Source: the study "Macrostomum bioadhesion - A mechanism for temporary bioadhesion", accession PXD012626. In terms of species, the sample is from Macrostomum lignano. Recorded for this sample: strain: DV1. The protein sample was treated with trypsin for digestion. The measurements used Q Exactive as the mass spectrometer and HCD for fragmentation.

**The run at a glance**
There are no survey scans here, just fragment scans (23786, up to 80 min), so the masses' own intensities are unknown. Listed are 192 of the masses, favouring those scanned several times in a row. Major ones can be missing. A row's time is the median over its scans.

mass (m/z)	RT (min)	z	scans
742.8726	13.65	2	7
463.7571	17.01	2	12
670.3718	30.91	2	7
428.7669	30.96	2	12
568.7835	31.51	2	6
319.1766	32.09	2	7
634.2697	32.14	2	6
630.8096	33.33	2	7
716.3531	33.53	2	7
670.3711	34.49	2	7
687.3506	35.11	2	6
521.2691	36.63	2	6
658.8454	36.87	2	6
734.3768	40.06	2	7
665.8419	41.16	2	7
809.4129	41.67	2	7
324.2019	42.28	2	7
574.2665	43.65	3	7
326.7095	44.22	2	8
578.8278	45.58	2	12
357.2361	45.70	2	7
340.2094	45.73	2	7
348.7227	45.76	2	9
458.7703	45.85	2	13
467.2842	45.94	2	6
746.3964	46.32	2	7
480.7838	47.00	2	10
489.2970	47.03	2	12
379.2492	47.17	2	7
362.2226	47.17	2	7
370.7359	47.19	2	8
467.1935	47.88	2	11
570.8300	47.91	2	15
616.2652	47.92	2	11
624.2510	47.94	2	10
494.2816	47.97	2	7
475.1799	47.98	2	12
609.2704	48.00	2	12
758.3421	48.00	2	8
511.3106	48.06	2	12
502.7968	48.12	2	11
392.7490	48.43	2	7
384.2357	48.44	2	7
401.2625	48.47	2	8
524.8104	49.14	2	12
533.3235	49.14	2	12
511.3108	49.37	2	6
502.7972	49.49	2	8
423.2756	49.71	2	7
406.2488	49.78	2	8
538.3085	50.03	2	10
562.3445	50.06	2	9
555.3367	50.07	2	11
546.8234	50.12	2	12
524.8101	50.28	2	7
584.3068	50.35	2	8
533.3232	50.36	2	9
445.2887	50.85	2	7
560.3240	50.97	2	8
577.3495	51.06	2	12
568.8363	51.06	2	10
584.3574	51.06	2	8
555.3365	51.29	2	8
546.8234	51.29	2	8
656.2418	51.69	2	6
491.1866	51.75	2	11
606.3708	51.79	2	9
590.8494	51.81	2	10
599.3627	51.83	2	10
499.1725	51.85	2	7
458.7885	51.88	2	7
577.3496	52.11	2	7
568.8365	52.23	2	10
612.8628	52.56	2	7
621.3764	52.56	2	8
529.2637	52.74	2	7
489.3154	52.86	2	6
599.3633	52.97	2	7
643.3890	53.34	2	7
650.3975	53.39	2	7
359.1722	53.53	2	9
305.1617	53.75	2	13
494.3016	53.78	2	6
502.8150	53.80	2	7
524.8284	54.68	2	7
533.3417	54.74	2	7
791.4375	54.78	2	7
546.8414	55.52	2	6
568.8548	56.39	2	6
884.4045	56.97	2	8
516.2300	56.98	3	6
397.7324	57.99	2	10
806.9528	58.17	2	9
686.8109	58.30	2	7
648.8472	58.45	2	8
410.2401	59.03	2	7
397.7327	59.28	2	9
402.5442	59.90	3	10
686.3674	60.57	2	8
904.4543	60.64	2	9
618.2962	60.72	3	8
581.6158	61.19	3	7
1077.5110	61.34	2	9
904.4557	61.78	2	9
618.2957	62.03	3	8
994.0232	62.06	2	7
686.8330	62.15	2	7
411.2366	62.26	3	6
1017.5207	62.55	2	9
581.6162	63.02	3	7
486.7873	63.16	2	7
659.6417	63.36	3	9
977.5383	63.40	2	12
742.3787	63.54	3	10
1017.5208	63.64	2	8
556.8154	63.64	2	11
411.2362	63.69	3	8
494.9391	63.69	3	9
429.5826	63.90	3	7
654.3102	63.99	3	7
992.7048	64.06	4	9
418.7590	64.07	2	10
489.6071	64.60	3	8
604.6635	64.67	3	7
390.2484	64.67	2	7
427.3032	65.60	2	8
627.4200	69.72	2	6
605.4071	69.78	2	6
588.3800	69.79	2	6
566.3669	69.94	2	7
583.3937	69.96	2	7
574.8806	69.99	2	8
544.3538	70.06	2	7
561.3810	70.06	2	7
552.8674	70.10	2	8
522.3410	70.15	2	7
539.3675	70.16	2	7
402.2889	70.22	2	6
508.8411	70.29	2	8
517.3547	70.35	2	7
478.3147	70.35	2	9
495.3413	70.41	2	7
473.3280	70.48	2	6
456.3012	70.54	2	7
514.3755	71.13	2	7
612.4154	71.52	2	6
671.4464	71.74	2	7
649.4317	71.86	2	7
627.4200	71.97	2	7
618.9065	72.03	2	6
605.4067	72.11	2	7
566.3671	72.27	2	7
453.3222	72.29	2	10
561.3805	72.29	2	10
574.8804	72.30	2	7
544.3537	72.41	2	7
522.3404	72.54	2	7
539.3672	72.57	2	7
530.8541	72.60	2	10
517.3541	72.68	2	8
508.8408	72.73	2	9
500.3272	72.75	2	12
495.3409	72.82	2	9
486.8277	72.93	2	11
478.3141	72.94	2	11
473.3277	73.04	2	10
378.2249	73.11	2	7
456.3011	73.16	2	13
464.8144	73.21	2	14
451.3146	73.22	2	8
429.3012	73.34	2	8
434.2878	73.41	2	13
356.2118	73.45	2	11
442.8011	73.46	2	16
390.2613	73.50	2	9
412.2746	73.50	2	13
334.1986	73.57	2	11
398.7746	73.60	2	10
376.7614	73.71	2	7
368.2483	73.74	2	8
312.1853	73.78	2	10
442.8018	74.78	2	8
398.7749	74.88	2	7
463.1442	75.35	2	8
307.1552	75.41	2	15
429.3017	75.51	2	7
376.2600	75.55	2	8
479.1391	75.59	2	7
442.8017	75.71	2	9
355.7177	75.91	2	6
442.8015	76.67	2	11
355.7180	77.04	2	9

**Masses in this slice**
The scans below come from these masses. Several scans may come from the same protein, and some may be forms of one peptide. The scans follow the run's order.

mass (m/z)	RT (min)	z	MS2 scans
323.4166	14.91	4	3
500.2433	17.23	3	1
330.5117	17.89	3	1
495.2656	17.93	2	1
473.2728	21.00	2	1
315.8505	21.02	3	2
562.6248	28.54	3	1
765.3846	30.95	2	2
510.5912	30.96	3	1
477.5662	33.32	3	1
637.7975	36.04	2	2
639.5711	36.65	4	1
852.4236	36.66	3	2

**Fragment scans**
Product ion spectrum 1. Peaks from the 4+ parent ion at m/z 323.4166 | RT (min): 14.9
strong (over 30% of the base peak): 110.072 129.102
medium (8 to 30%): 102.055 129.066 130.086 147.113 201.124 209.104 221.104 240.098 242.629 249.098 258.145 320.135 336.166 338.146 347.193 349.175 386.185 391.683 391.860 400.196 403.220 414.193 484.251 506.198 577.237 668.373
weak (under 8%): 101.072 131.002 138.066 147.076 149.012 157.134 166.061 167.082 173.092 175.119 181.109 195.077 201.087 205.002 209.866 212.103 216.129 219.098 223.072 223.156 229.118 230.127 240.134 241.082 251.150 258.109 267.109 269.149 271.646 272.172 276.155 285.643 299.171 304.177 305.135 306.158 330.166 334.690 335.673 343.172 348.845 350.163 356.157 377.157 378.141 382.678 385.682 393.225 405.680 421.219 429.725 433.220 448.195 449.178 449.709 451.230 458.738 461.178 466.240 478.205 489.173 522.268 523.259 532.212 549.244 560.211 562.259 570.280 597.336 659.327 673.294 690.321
Putative peptide: VEQEHALHAEK
Est. probability: 0.99
Fragment assignments:
y1 147.113
y2 276.155
y3 347.193
y4 484.251
y4++ 242.629
y5 597.336
y5++ 299.171
y6 668.373
y6++ 334.690
y7++ 403.220
y7+++ 269.149
b2 229.118
y1-H2O 129.102
y1-NH3 130.086
y2-H2O 258.145
y3-NH3 330.166
y4-H2O 466.240
y8-H2O++ 458.738
y9-NH3++ 523.259
a2 201.124
EHA-H2O internal 320.135
EHA internal 338.146
ALHA internal 393.225
EHAL internal 451.230
Q immonium 101.072
E immonium 102.055
H immonium 110.072

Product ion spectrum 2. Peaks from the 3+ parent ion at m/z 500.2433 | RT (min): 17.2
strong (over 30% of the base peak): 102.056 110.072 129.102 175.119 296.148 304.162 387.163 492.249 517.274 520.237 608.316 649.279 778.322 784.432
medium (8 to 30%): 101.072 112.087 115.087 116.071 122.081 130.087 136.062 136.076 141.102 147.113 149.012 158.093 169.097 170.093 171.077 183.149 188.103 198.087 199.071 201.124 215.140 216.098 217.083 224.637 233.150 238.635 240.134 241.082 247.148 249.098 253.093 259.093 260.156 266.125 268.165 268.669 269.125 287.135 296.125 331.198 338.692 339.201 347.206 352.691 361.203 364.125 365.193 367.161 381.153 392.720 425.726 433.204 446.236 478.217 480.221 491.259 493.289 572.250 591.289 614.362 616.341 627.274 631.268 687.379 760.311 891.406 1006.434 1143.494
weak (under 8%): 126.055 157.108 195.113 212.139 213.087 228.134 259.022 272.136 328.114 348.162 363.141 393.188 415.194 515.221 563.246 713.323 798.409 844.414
Putative peptide: KVQHDLEESEER
Est. probability: 0.99
Fragment assignments:
y1 175.119
y2 304.162
y3 433.204
y4 520.237
y5 649.279
y6 778.322
y7 891.406
y8 1006.434
y9 1143.494
y9++ 572.250
b4 493.289
b4++ 247.148
b5 608.316
b6++ 361.203
b7++ 425.726
y1-H2O 157.108
y1-NH3 158.093
y2-NH3 287.135
y3-H2O 415.194
y5-H2O 631.268
y6-H2O 760.311
y6-NH3++ 381.153
y9-H2O++ 563.246
y10-H2O++ 627.274
b3-NH3 339.201
b4-NH3++ 238.635
b5-NH3 591.289
b5-NH3++ 296.148
b6-NH3++ 352.691
ES-H2O internal 199.071
ES internal 217.083
VQ internal 228.134
EE-H2O internal 241.082
HD internal 253.093
EE internal 259.093
QH internal 266.125
VQH internal 365.193
VQHD internal 480.221
Q immonium 101.072
E immonium 102.056
H immonium 110.072
R-NH3 immonium 112.087

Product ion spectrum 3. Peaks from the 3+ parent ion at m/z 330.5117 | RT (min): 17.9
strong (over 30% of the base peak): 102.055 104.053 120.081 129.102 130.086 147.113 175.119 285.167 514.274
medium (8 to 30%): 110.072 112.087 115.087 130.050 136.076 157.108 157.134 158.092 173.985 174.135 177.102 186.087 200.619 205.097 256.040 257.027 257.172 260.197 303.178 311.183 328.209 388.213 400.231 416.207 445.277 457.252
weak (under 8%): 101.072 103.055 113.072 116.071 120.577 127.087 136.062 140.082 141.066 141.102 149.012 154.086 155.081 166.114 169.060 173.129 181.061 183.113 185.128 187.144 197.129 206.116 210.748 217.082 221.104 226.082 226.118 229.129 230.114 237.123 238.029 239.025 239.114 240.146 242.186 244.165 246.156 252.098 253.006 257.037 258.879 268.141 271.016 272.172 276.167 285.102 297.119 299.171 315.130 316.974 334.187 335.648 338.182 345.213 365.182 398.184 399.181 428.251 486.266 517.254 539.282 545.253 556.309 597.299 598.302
Putative peptide: RQMENALK
Est. probability: 0.98
Fragment assignments:
y1 147.113
y2 260.197
y4 445.277
b2 285.167
b3 416.207
b4 545.253
y1-H2O 129.102
y1-NH3 130.086
y2-H2O 242.186
y4-NH3 428.251
y5-H2O 556.309
b2-NH3 268.141
b3-NH3 399.181
a2 257.172
a3 388.213
a4 517.254
ENA-H2O internal 297.119
NAL internal 299.171
ENA internal 315.130
Q immonium 101.072
E immonium 102.055
M immonium 104.053
R-NH3 immonium 112.087

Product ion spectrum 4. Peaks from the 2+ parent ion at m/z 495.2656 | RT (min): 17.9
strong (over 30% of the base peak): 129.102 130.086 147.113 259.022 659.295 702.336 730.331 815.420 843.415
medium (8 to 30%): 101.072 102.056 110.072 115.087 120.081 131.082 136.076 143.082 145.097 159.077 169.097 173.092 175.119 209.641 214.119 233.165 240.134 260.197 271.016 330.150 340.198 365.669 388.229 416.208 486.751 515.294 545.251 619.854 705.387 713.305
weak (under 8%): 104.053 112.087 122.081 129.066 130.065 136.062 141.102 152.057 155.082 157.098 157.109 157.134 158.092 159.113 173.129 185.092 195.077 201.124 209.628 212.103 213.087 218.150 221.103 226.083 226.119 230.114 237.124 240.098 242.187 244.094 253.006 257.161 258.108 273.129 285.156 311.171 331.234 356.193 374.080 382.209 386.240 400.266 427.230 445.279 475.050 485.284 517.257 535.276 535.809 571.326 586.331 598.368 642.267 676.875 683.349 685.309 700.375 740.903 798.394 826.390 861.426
Same neutral mass as scan 3, at another charge and at about the same time. The peaks in common include scan 3's b3, b4, y1, y2 and y4.
Putative peptide: RQMENALK
Est. probability: 0.98
Fragment assignments:
y1 147.113
y2 260.197
y3 331.234
y4 445.279
b3 416.208
b4 545.251
b4++ 273.129
b5 659.295
b5++ 330.150
b6 730.331
b6++ 365.669
b7 843.415
y1-H2O 129.102
y1-NH3 130.086
y2-H2O 242.187
b5-NH3 642.267
b6-NH3 713.305
b7-NH3 826.390
a4 517.257
a6 702.336
a7 815.420
p-NH3++ 486.751
Q immonium 101.072
E immonium 102.056
M immonium 104.053
R-NH3 immonium 112.087

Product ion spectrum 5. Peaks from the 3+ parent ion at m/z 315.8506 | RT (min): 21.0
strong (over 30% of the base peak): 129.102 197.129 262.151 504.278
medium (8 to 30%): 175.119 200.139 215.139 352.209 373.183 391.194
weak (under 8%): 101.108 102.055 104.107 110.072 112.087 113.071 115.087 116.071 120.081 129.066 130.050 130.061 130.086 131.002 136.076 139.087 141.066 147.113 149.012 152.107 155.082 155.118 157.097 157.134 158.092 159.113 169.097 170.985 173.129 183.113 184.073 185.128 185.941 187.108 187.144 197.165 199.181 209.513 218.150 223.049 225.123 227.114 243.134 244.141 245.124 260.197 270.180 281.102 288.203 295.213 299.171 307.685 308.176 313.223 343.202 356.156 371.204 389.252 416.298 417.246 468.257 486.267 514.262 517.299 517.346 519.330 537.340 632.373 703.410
Putative peptide: ELAKLESR
Est. probability: 0.99
Fragment assignments:
y1 175.119
y2 262.151
y3 391.194
y4 504.278
y5 632.373
y6 703.410
y6++ 352.209
b2 243.134
y1-NH3 158.092
y2-H2O 244.141
y2-NH3 245.124
y3-H2O 373.183
y4-H2O 486.267
y5-H2O++ 307.685
y5-NH3++ 308.176
y6-H2O++ 343.202
b2-H2O 225.123
b5-H2O 537.340
a1 102.055
a2 215.139
LA-CO internal 157.134
LA internal 185.128
AK internal 200.139
LAK internal 313.223
K immonium 101.108
R-NH3 immonium 112.087

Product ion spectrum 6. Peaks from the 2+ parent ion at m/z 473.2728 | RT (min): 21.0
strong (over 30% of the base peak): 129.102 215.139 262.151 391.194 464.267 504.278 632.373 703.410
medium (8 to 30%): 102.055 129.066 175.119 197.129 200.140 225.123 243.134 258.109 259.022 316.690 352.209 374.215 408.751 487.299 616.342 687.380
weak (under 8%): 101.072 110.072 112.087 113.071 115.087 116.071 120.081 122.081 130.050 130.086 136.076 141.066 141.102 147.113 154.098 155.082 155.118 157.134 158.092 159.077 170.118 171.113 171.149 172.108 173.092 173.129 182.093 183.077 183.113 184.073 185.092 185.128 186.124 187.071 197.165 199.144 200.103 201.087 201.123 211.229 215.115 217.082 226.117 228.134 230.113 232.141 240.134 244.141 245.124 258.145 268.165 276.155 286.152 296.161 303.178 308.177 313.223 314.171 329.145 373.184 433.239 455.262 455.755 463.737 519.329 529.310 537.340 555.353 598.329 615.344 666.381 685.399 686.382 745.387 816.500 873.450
The same neutral mass as scan 5, in a different charge state and at about the same time. Shared peaks include scan 5's b2, y1, y2, y3, y4, y5, y6 and y6++.
Putative peptide: ELAKLESR
Est. probability: 0.99
Fragment assignments:
y1 175.119
y2 262.151
y3 391.194
y4 504.278
y5 632.373
y5++ 316.690
y6 703.410
y6++ 352.209
y7 816.500
y7++ 408.751
b2 243.134
b3 314.171
b5 555.353
y1-NH3 158.092
y2-H2O 244.141
y2-NH3 245.124
y3-H2O 373.184
y5-NH3 615.344
y5-NH3++ 308.177
y6-H2O 685.399
y6-NH3 686.382
b2-H2O 225.123
b3-H2O 296.161
b5-H2O 537.340
b6-H2O 666.381
a1 102.055
a2 215.139
p-H2O++ 464.267
LA-CO internal 157.134
LA internal 185.128
AK internal 200.140
ES internal 217.082
LAK internal 313.223
R-NH3 immonium 112.087
Looks chimeric with: AGEAEIAAGR (2+), giving b2 129.066, y2 232.141, b3 258.109, y3 303.178, b4 329.145, y4 374.215, y5 487.299, y6 616.342, y7 687.380

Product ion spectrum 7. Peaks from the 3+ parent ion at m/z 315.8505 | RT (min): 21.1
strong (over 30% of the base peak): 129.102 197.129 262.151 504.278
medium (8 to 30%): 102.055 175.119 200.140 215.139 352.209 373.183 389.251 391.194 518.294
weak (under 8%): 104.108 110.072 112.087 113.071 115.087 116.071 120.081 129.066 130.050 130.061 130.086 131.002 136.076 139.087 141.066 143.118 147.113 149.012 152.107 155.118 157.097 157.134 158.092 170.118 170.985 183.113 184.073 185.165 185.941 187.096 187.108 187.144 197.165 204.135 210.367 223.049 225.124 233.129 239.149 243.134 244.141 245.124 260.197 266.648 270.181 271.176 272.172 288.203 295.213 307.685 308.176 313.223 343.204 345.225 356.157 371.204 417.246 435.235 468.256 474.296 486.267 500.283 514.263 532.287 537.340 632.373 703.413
Same precursor as scan 5 and at about the same time. Recurring here: that scan's b2, y1, y2, y3, y4, y5, y6 and y6++.
Putative peptide: ELAKLESR
Est. probability: 0.99
Fragment assignments:
y1 175.119
y2 262.151
y3 391.194
y4 504.278
y5 632.373
y6 703.413
y6++ 352.209
b2 243.134
y1-NH3 158.092
y2-H2O 244.141
y2-NH3 245.124
y3-H2O 373.183
y3-H2O++ 187.096
y4-H2O 486.267
y5-H2O++ 307.685
y5-NH3++ 308.176
y6-H2O++ 343.204
b2-H2O 225.124
b5-H2O 537.340
a1 102.055
a2 215.139
AK internal 200.140
LAK internal 313.223
R-NH3 immonium 112.087

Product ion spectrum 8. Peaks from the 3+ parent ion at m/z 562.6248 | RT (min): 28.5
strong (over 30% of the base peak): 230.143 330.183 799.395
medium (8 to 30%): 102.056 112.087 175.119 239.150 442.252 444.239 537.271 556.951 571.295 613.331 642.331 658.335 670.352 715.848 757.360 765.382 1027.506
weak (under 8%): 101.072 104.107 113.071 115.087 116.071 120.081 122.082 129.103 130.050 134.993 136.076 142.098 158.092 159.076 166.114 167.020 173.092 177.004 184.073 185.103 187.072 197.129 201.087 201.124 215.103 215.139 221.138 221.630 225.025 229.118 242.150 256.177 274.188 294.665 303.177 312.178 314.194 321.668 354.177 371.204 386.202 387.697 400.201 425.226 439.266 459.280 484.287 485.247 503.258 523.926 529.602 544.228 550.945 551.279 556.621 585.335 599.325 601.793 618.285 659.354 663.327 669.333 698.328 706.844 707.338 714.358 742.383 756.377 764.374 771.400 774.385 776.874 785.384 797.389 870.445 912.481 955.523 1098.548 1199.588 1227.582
Putative peptide: VRDLEGELDAEQRR
Est. probability: 0.99
Fragment assignments:
y1 175.119
y2++ 166.114
y3 459.280
y3++ 230.143
y4++ 294.665
y5 659.354
y5++ 330.183
y6 774.385
y6++ 387.697
y7++ 444.239
y9++ 537.271
y10++ 601.793
y11++ 658.335
y12++ 715.848
y13+++ 529.602
b2 256.177
b3 371.204
b4 484.287
b5 613.331
b6 670.352
b7 799.395
b7++ 400.201
b8 912.481
b9 1027.506
b10 1098.548
b11 1227.582
b13++ 756.377
y1-NH3 158.092
y2-NH3 314.194
y3-NH3 442.252
y3-NH3++ 221.630
y4-NH3 571.295
y5-NH3 642.331
y5-NH3++ 321.668
y6-NH3 757.360
y7-NH3 870.445
y12-H2O++ 706.844
y12-NH3++ 707.338
y13-NH3++ 785.384
b2-NH3 239.150
b3-NH3 354.177
a5 585.335
a7 771.400
a11 1199.588
p-H2O+++ 556.621
p-NH3+++ 556.951
EG-CO internal 159.076
AE-CO internal 173.092
EG internal 187.072
AE internal 201.087
DL-CO internal 201.124
DL internal 229.118
AEQR internal 485.247
Q immonium 101.072
E immonium 102.056
R-NH3 immonium 112.087

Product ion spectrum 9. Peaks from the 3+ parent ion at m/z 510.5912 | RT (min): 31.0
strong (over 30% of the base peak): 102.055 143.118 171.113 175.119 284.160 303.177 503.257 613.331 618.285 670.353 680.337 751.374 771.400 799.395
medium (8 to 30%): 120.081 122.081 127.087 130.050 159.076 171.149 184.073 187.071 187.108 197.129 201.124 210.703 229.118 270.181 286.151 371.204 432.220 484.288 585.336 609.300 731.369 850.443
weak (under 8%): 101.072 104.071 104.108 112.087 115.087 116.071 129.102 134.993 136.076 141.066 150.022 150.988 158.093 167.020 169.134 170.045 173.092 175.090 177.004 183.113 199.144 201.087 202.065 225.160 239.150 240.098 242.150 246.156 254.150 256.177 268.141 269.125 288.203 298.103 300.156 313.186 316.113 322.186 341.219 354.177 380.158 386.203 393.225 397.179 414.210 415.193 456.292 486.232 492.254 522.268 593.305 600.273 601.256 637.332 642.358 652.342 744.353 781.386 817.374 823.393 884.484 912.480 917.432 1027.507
Relative to scan 8, this peptide measures about 156.10 Da lighter. Shared peaks include scan 8's b3, b4, b5, b6, b7, b8, b9 and y1. Moved by the same mass: scan 8's y3 to 303.177 (y2 here), y5 to 503.257 (y4 here), y6 to 618.285 (y5 here).
Putative peptide: VRDLEGELDAEQR
Est. probability: 0.99
Fragment assignments:
y1 175.119
y2 303.177
y3 432.220
y4 503.257
y5 618.285
y6 731.369
y8 917.432
b2 256.177
b3 371.204
b4 484.288
b5 613.331
b6 670.353
b7 799.395
b8 912.480
b9 1027.507
y1-NH3 158.093
y2-NH3 286.151
y3-H2O 414.210
y3-NH3 415.193
y4-NH3 486.232
y5-H2O 600.273
y5-NH3 601.256
b2-NH3 239.150
b2-NH3++ 120.081
b3-NH3 354.177
b6-H2O 652.342
b7-H2O 781.386
a4 456.292
a5 585.336
a6 642.358
a7 771.400
a8 884.484
EG-CO internal 159.076
AE-CO internal 173.092
EG internal 187.071
AE internal 201.087
DL-CO internal 201.124
DL internal 229.118
EGE-H2O internal 298.103
LEG internal 300.156
EGE internal 316.113
Q immonium 101.072
E immonium 102.055
R-NH3 immonium 112.087

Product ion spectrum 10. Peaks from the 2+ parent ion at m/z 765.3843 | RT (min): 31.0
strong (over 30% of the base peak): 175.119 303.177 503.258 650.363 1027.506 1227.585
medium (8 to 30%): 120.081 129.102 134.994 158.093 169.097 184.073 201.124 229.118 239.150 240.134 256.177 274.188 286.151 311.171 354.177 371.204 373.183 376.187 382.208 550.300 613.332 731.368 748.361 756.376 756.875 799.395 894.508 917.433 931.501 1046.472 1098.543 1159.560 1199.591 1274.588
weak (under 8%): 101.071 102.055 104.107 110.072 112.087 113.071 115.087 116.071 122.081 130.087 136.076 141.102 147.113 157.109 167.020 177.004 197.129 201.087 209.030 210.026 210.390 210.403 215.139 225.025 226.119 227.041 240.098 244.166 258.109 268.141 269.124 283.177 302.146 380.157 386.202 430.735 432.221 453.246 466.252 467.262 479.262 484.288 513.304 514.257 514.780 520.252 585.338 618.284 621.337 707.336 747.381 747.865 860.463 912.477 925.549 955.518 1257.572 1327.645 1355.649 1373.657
Same neutral mass as scan 9, at another charge and at about the same time. Recurring here: that scan's b9, y1, y2, y3, y4, y5, y6 and y8.
Putative peptide: VRDLEGELDAEQR
Est. probability: 0.99
Fragment assignments:
y1 175.119
y2 303.177
y3 432.221
y4 503.258
y5 618.284
y6 731.368
y8 917.433
y9 1046.472
y10 1159.560
y11 1274.588
b2 256.177
b3 371.204
b4 484.288
b5 613.332
b7 799.395
b8 912.477
b9 1027.506
b9++ 514.257
b10 1098.543
b11 1227.585
b12 1355.649
y1-H2O 157.109
y1-NH3 158.093
y2-NH3 286.151
y12-NH3++ 707.336
b2-NH3 239.150
b3-NH3 354.177
b4-NH3 467.262
a5 585.338
a11 1199.591
a12 1327.645
p-H2O++ 756.376
p-NH3++ 756.875
AE internal 201.087
DL-CO internal 201.124
DL internal 229.118
EQ-H2O internal 240.098
EQ internal 258.109
Q immonium 101.071
E immonium 102.055
R-NH3 immonium 112.087

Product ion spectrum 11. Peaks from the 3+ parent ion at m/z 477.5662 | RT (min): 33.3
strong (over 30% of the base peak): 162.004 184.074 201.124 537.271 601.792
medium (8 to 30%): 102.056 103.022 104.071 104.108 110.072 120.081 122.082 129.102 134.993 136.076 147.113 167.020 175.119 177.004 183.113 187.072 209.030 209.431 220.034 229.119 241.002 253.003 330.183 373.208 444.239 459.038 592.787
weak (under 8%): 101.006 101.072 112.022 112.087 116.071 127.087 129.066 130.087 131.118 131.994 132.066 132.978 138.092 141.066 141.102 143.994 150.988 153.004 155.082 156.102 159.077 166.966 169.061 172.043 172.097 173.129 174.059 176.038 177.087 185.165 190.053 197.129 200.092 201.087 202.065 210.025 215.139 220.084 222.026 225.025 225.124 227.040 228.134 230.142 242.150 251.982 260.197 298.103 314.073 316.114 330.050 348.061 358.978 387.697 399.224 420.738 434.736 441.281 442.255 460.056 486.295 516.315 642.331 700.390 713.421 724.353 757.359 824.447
Compared with scan 8, the neutral mass is about 255.18 Da lighter. Recurring here: that scan's y1, y3++, y5++, y6++, y7++, y9++ and y10++. Shifted by that mass: that scan's b4 to 229.119 (b2 here).
Putative peptide: DLEGELDAEQRR
Est. probability: 0.99
Fragment assignments:
y1 175.119
y3++ 230.142
y5++ 330.183
y6++ 387.697
y7++ 444.239
y9++ 537.271
y10++ 601.792
b2 229.119
y3-NH3 442.255
y5-NH3 642.331
y6-NH3 757.359
y10-H2O++ 592.787
a2 201.124
EGE-H2O internal 298.103
EGE internal 316.114
Q immonium 101.072
E immonium 102.056
R-NH3 immonium 112.087

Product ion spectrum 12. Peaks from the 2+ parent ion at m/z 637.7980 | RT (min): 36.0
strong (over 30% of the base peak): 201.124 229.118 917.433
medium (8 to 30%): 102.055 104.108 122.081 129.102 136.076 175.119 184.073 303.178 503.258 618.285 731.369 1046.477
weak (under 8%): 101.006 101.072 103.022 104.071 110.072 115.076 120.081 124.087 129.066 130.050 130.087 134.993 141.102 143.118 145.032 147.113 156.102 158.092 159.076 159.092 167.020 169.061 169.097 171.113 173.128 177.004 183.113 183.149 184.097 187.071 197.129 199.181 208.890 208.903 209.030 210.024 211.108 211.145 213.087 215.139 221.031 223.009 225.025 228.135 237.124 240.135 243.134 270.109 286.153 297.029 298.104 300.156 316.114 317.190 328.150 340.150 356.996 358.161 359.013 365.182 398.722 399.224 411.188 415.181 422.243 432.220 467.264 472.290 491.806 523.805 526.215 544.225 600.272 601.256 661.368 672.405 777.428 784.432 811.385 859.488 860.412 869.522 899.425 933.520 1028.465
Compared with scan 9, the neutral mass is about 255.17 Da lighter. Recurring here: scan 9's y1, y2, y3, y4, y5, y6 and y8. Shifted by that mass: scan 9's b4 to 229.118 (b2 here), b5 to 358.161 (b3 here), b6 to 415.181 (b4 here), b7 to 544.225 (b5 here).
Putative peptide: DLEGELDAEQR
Est. probability: 0.99
Fragment assignments:
y1 175.119
y2 303.178
y3 432.220
y4 503.258
y5 618.285
y6 731.369
y7 860.412
y8 917.433
y9 1046.477
b2 229.118
b3 358.161
b4 415.181
b5 544.225
y1-NH3 158.092
y2-NH3 286.153
y5-H2O 600.272
y5-NH3 601.256
y8-H2O 899.425
y9-H2O 1028.465
b2-H2O 211.108
b3-H2O 340.150
b5-H2O 526.215
a2 201.124
EG-CO internal 159.076
EG-H2O internal 169.061
EG internal 187.071
LE-CO internal 215.139
LE internal 243.134
EGE-H2O internal 298.104
LEG internal 300.156
EGE internal 316.114
Q immonium 101.072
E immonium 102.055

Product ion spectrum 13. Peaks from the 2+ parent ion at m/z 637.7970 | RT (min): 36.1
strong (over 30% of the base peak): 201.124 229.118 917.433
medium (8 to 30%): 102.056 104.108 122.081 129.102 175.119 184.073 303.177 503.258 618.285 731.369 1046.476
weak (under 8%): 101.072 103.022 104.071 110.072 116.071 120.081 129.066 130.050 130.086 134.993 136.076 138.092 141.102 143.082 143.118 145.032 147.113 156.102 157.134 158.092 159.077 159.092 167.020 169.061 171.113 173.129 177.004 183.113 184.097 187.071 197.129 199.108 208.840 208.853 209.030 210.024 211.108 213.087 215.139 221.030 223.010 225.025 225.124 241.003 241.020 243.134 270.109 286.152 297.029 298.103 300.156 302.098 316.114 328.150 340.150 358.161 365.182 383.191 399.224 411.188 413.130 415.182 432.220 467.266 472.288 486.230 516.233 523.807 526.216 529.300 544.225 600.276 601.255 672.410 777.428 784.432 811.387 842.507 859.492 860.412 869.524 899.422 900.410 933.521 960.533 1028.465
The same precursor as scan 12 and at about the same time. The peaks in common include scan 12's y2, y3, y4, y5, y6, y7, y8 and y9.
Putative peptide: DLEGELDAEQR
Est. probability: 0.99
Fragment assignments:
y1 175.119
y2 303.177
y3 432.220
y4 503.258
y5 618.285
y6 731.369
y7 860.412
y8 917.433
y9 1046.476
b2 229.118
b3 358.161
b4 415.182
b5 544.225
y1-NH3 158.092
y2-NH3 286.152
y4-NH3 486.230
y5-H2O 600.276
y5-NH3 601.255
y8-H2O 899.422
y8-NH3 900.410
y9-H2O 1028.465
b2-H2O 211.108
b3-H2O 340.150
b5-H2O 526.216
a2 201.124
a5 516.233
EG-CO internal 159.077
EG-H2O internal 169.061
EG internal 187.071
LE-CO internal 215.139
LE-H2O internal 225.124
LE internal 243.134
EGE-H2O internal 298.103
LEG internal 300.156
EGE internal 316.114
Q immonium 101.072
E immonium 102.056

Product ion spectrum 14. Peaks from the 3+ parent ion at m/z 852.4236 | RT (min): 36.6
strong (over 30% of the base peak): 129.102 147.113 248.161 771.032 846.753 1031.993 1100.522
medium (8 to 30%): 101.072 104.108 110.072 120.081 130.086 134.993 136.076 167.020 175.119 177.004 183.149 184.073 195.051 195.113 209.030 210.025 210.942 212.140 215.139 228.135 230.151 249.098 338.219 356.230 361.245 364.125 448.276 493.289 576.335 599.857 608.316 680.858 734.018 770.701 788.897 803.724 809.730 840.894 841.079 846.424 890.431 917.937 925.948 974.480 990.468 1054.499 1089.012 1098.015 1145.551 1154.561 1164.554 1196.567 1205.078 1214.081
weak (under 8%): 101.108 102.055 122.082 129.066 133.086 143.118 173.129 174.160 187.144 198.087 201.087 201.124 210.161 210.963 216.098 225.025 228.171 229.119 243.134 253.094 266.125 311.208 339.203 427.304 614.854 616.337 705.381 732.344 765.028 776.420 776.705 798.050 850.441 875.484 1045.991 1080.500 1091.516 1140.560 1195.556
Relative to scan 2, this peptide measures about 1056.54 Da heavier. Recurring here: that scan's b4 and b5. Shifted by that mass, divided by the ion's charge: that scan's y9++ to 1100.522 (y19++ here).
Putative peptide: KVQHDLEESEERAEVAEQSLTK
Est. probability: 0.99
Fragment assignments:
y1 147.113
y2 248.161
y3 361.245
y4 448.276
y5 576.335
y6 705.381
y7 776.420
y8 875.484
y11++ 616.337
y12++ 680.858
y14++ 788.897
y16++ 917.937
y17++ 974.480
y18++ 1031.993
y19++ 1100.522
y19+++ 734.018
y20++ 1164.554
y20+++ 776.705
y21++ 1214.081
y21+++ 809.730
b2 228.171
b3 356.230
b4 493.289
b5 608.316
b7 850.441
b10 1195.556
b14++ 840.894
b15++ 890.431
b16++ 925.948
b17++ 990.468
b18++ 1054.499
b19++ 1098.015
b20++ 1154.561
b21++ 1205.078
y1-H2O 129.102
y1-NH3 130.086
y2-H2O 230.151
y19-H2O++ 1091.516
b2-H2O 210.161
b3-H2O 338.219
b3-NH3 339.203
b12-NH3++ 732.344
b18-NH3++ 1045.991
b19-H2O++ 1089.012
b20-H2O++ 1145.551
b21-NH3++ 1196.567
a1 101.108
p-H2O+++ 846.424
p-NH3+++ 846.753
SL-CO internal 173.129
LT-CO internal 187.144
QS-H2O internal 198.087
AE internal 201.087
SL internal 201.124
LT internal 215.139
QS internal 216.098
VQ internal 228.135
DL internal 229.119
LE internal 243.134
HD internal 253.094
QH internal 266.125
Q immonium 101.072
E immonium 102.055
H immonium 110.072

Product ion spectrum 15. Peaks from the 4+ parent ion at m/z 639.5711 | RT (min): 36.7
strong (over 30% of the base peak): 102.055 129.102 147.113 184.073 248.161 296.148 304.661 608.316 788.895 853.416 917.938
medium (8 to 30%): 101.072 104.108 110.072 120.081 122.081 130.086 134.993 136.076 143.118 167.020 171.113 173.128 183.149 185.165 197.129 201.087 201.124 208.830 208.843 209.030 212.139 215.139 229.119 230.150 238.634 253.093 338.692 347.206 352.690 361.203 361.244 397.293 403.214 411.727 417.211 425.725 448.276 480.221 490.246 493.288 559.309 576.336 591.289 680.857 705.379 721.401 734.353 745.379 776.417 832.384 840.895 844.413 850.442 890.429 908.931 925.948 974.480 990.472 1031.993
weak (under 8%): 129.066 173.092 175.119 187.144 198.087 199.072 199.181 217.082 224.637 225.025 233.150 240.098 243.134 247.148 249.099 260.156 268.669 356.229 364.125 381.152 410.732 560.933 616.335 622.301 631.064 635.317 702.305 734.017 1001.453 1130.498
The same neutral mass as scan 14, in a different charge state and at about the same time. The peaks in common include that scan's y7, y11++, y12++, y14++, y16++, y17++, y18++ and y19+++.
Putative peptide: KVQHDLEESEERAEVAEQSLTK
Est. probability: 0.99
Fragment assignments:
y1 147.113
y2 248.161
y3 361.244
y4 448.276
y5 576.336
y6 705.379
y7 776.417
y11++ 616.335
y12++ 680.857
y13++ 745.379
y14++ 788.895
y15++ 853.416
y16++ 917.938
y17++ 974.480
y18++ 1031.993
y19+++ 734.017
b3 356.229
b4 493.288
b4++ 247.148
b5 608.316
b5++ 304.661
b6 721.401
b6++ 361.203
b7 850.442
b7++ 425.725
b8++ 490.246
b14++ 840.895
b14+++ 560.933
b15++ 890.429
b16++ 925.948
b17++ 990.472
y1-H2O 129.102
y1-NH3 130.086
y2-H2O 230.150
y5-NH3 559.309
y15-H2O++ 844.413
y16-H2O++ 908.931
b4-NH3++ 238.634
b5-NH3 591.289
b5-NH3++ 296.148
b6-NH3++ 352.690
b7-NH3++ 417.211
b14-NH3++ 832.384
p-NH3++++ 635.317
VA-CO internal 143.118
VA internal 171.113
AE-CO internal 173.092
SL-CO internal 173.128
LT-CO internal 187.144
LT-H2O internal 197.129
ES-H2O internal 199.072
AE internal 201.087
SL internal 201.124
LT internal 215.139
ES internal 217.082
DL internal 229.119
LE internal 243.134
HD internal 253.093
QHD internal 381.152
VQHD internal 480.221
Q immonium 101.072
E immonium 102.055
H immonium 110.072
y19+++ isotope 734.353

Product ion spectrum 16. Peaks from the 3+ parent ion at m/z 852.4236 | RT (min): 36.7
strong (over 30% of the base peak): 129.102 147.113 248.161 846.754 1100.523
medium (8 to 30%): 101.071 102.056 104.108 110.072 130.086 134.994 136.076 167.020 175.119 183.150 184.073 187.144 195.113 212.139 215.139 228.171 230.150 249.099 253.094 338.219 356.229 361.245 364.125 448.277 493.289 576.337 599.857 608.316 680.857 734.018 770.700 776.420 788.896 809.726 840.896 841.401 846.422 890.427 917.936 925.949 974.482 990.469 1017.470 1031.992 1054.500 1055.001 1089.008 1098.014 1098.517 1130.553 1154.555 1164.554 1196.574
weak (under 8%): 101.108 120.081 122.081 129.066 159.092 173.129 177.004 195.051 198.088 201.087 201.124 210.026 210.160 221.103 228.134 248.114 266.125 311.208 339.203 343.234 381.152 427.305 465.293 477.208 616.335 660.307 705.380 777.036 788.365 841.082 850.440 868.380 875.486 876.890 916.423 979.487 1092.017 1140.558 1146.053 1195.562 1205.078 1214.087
The same precursor as scan 14 and at about the same time. Shared peaks include scan 14's y16++, y17++, y18++, y19++, y19+++, y20++, y21++ and y21+++.
Putative peptide: KVQHDLEESEERAEVAEQSLTK
Est. probability: 0.99
Fragment assignments:
y1 147.113
y2 248.161
y3 361.245
y4 448.277
y5 576.337
y6 705.380
y7 776.420
y8 875.486
y11++ 616.335
y12++ 680.857
y14++ 788.896
y16++ 917.936
y17++ 974.482
y18++ 1031.992
y19++ 1100.523
y19+++ 734.018
y20++ 1164.554
y21++ 1214.087
y21+++ 809.726
b2 228.171
b3 356.229
b4 493.289
b5 608.316
b7 850.440
b8 979.487
b10 1195.562
b14++ 840.896
b15++ 890.427
b16++ 925.949
b17++ 990.469
b18++ 1054.500
b19++ 1098.014
b20++ 1154.555
b21++ 1205.078
y1-H2O 129.102
y1-NH3 130.086
y2-H2O 230.150
y3-H2O 343.234
y19-NH3++ 1092.017
b2-H2O 210.160
b3-H2O 338.219
b3-NH3 339.203
b19-H2O++ 1089.008
b20-NH3++ 1146.053
b21-NH3++ 1196.574
a1 101.108
a4 465.293
p-H2O+++ 846.422
p-NH3+++ 846.754
SL-CO internal 173.129
LT-CO internal 187.144
AE internal 201.087
SL internal 201.124
LT internal 215.139
VQ internal 228.134
HD internal 253.094
QH internal 266.125
QHD internal 381.152
Q immonium 101.071
E immonium 102.056
H immonium 110.072
b14++ isotope 841.401
b18++ isotope 1055.001
b19++ isotope 1098.517

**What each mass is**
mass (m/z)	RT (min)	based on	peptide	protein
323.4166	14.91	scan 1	VEQEHALHAEK	Myosin heavy chain (A0A267EE99)
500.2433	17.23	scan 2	KVQHDLEESEER	Myosin heavy chain (A0A267EE99)
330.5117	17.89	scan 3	RQMENALK	Myosin heavy chain (A0A267EE99)
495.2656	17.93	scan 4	RQMENALK	Myosin heavy chain (A0A267EE99)
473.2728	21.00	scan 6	ELAKLESR	Myosin heavy chain (A0A267EE99)
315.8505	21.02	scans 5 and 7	ELAKLESR	Myosin heavy chain (A0A267EE99)
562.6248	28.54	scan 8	VRDLEGELDAEQRR	Myosin heavy chain (A0A267EE99)
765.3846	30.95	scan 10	VRDLEGELDAEQR	Myosin heavy chain (A0A267EE99)
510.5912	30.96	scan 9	VRDLEGELDAEQR	Myosin heavy chain (A0A267EE99)
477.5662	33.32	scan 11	DLEGELDAEQRR	Myosin heavy chain (A0A267EE99)
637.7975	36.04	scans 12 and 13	DLEGELDAEQR	Myosin heavy chain (A0A267EE99)
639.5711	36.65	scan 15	KVQHDLEESEERAEVAEQSLTK	Myosin heavy chain (A0A267EE99)
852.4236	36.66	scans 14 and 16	KVQHDLEESEERAEVAEQSLTK	Myosin heavy chain (A0A267EE99)

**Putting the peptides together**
- Scans 1, 2, 3, 4, 5, 6, 7, 8, 9, 10, 11, 12, 13, 14, 15 and 16: 9 peptides of Myosin heavy chain (BOX15_Mlig030327g1, A0A267EE99). These scans cover residues 1768-1778, 1781-1788, 1808-1829 and 1895-1916 of its 1943 residues.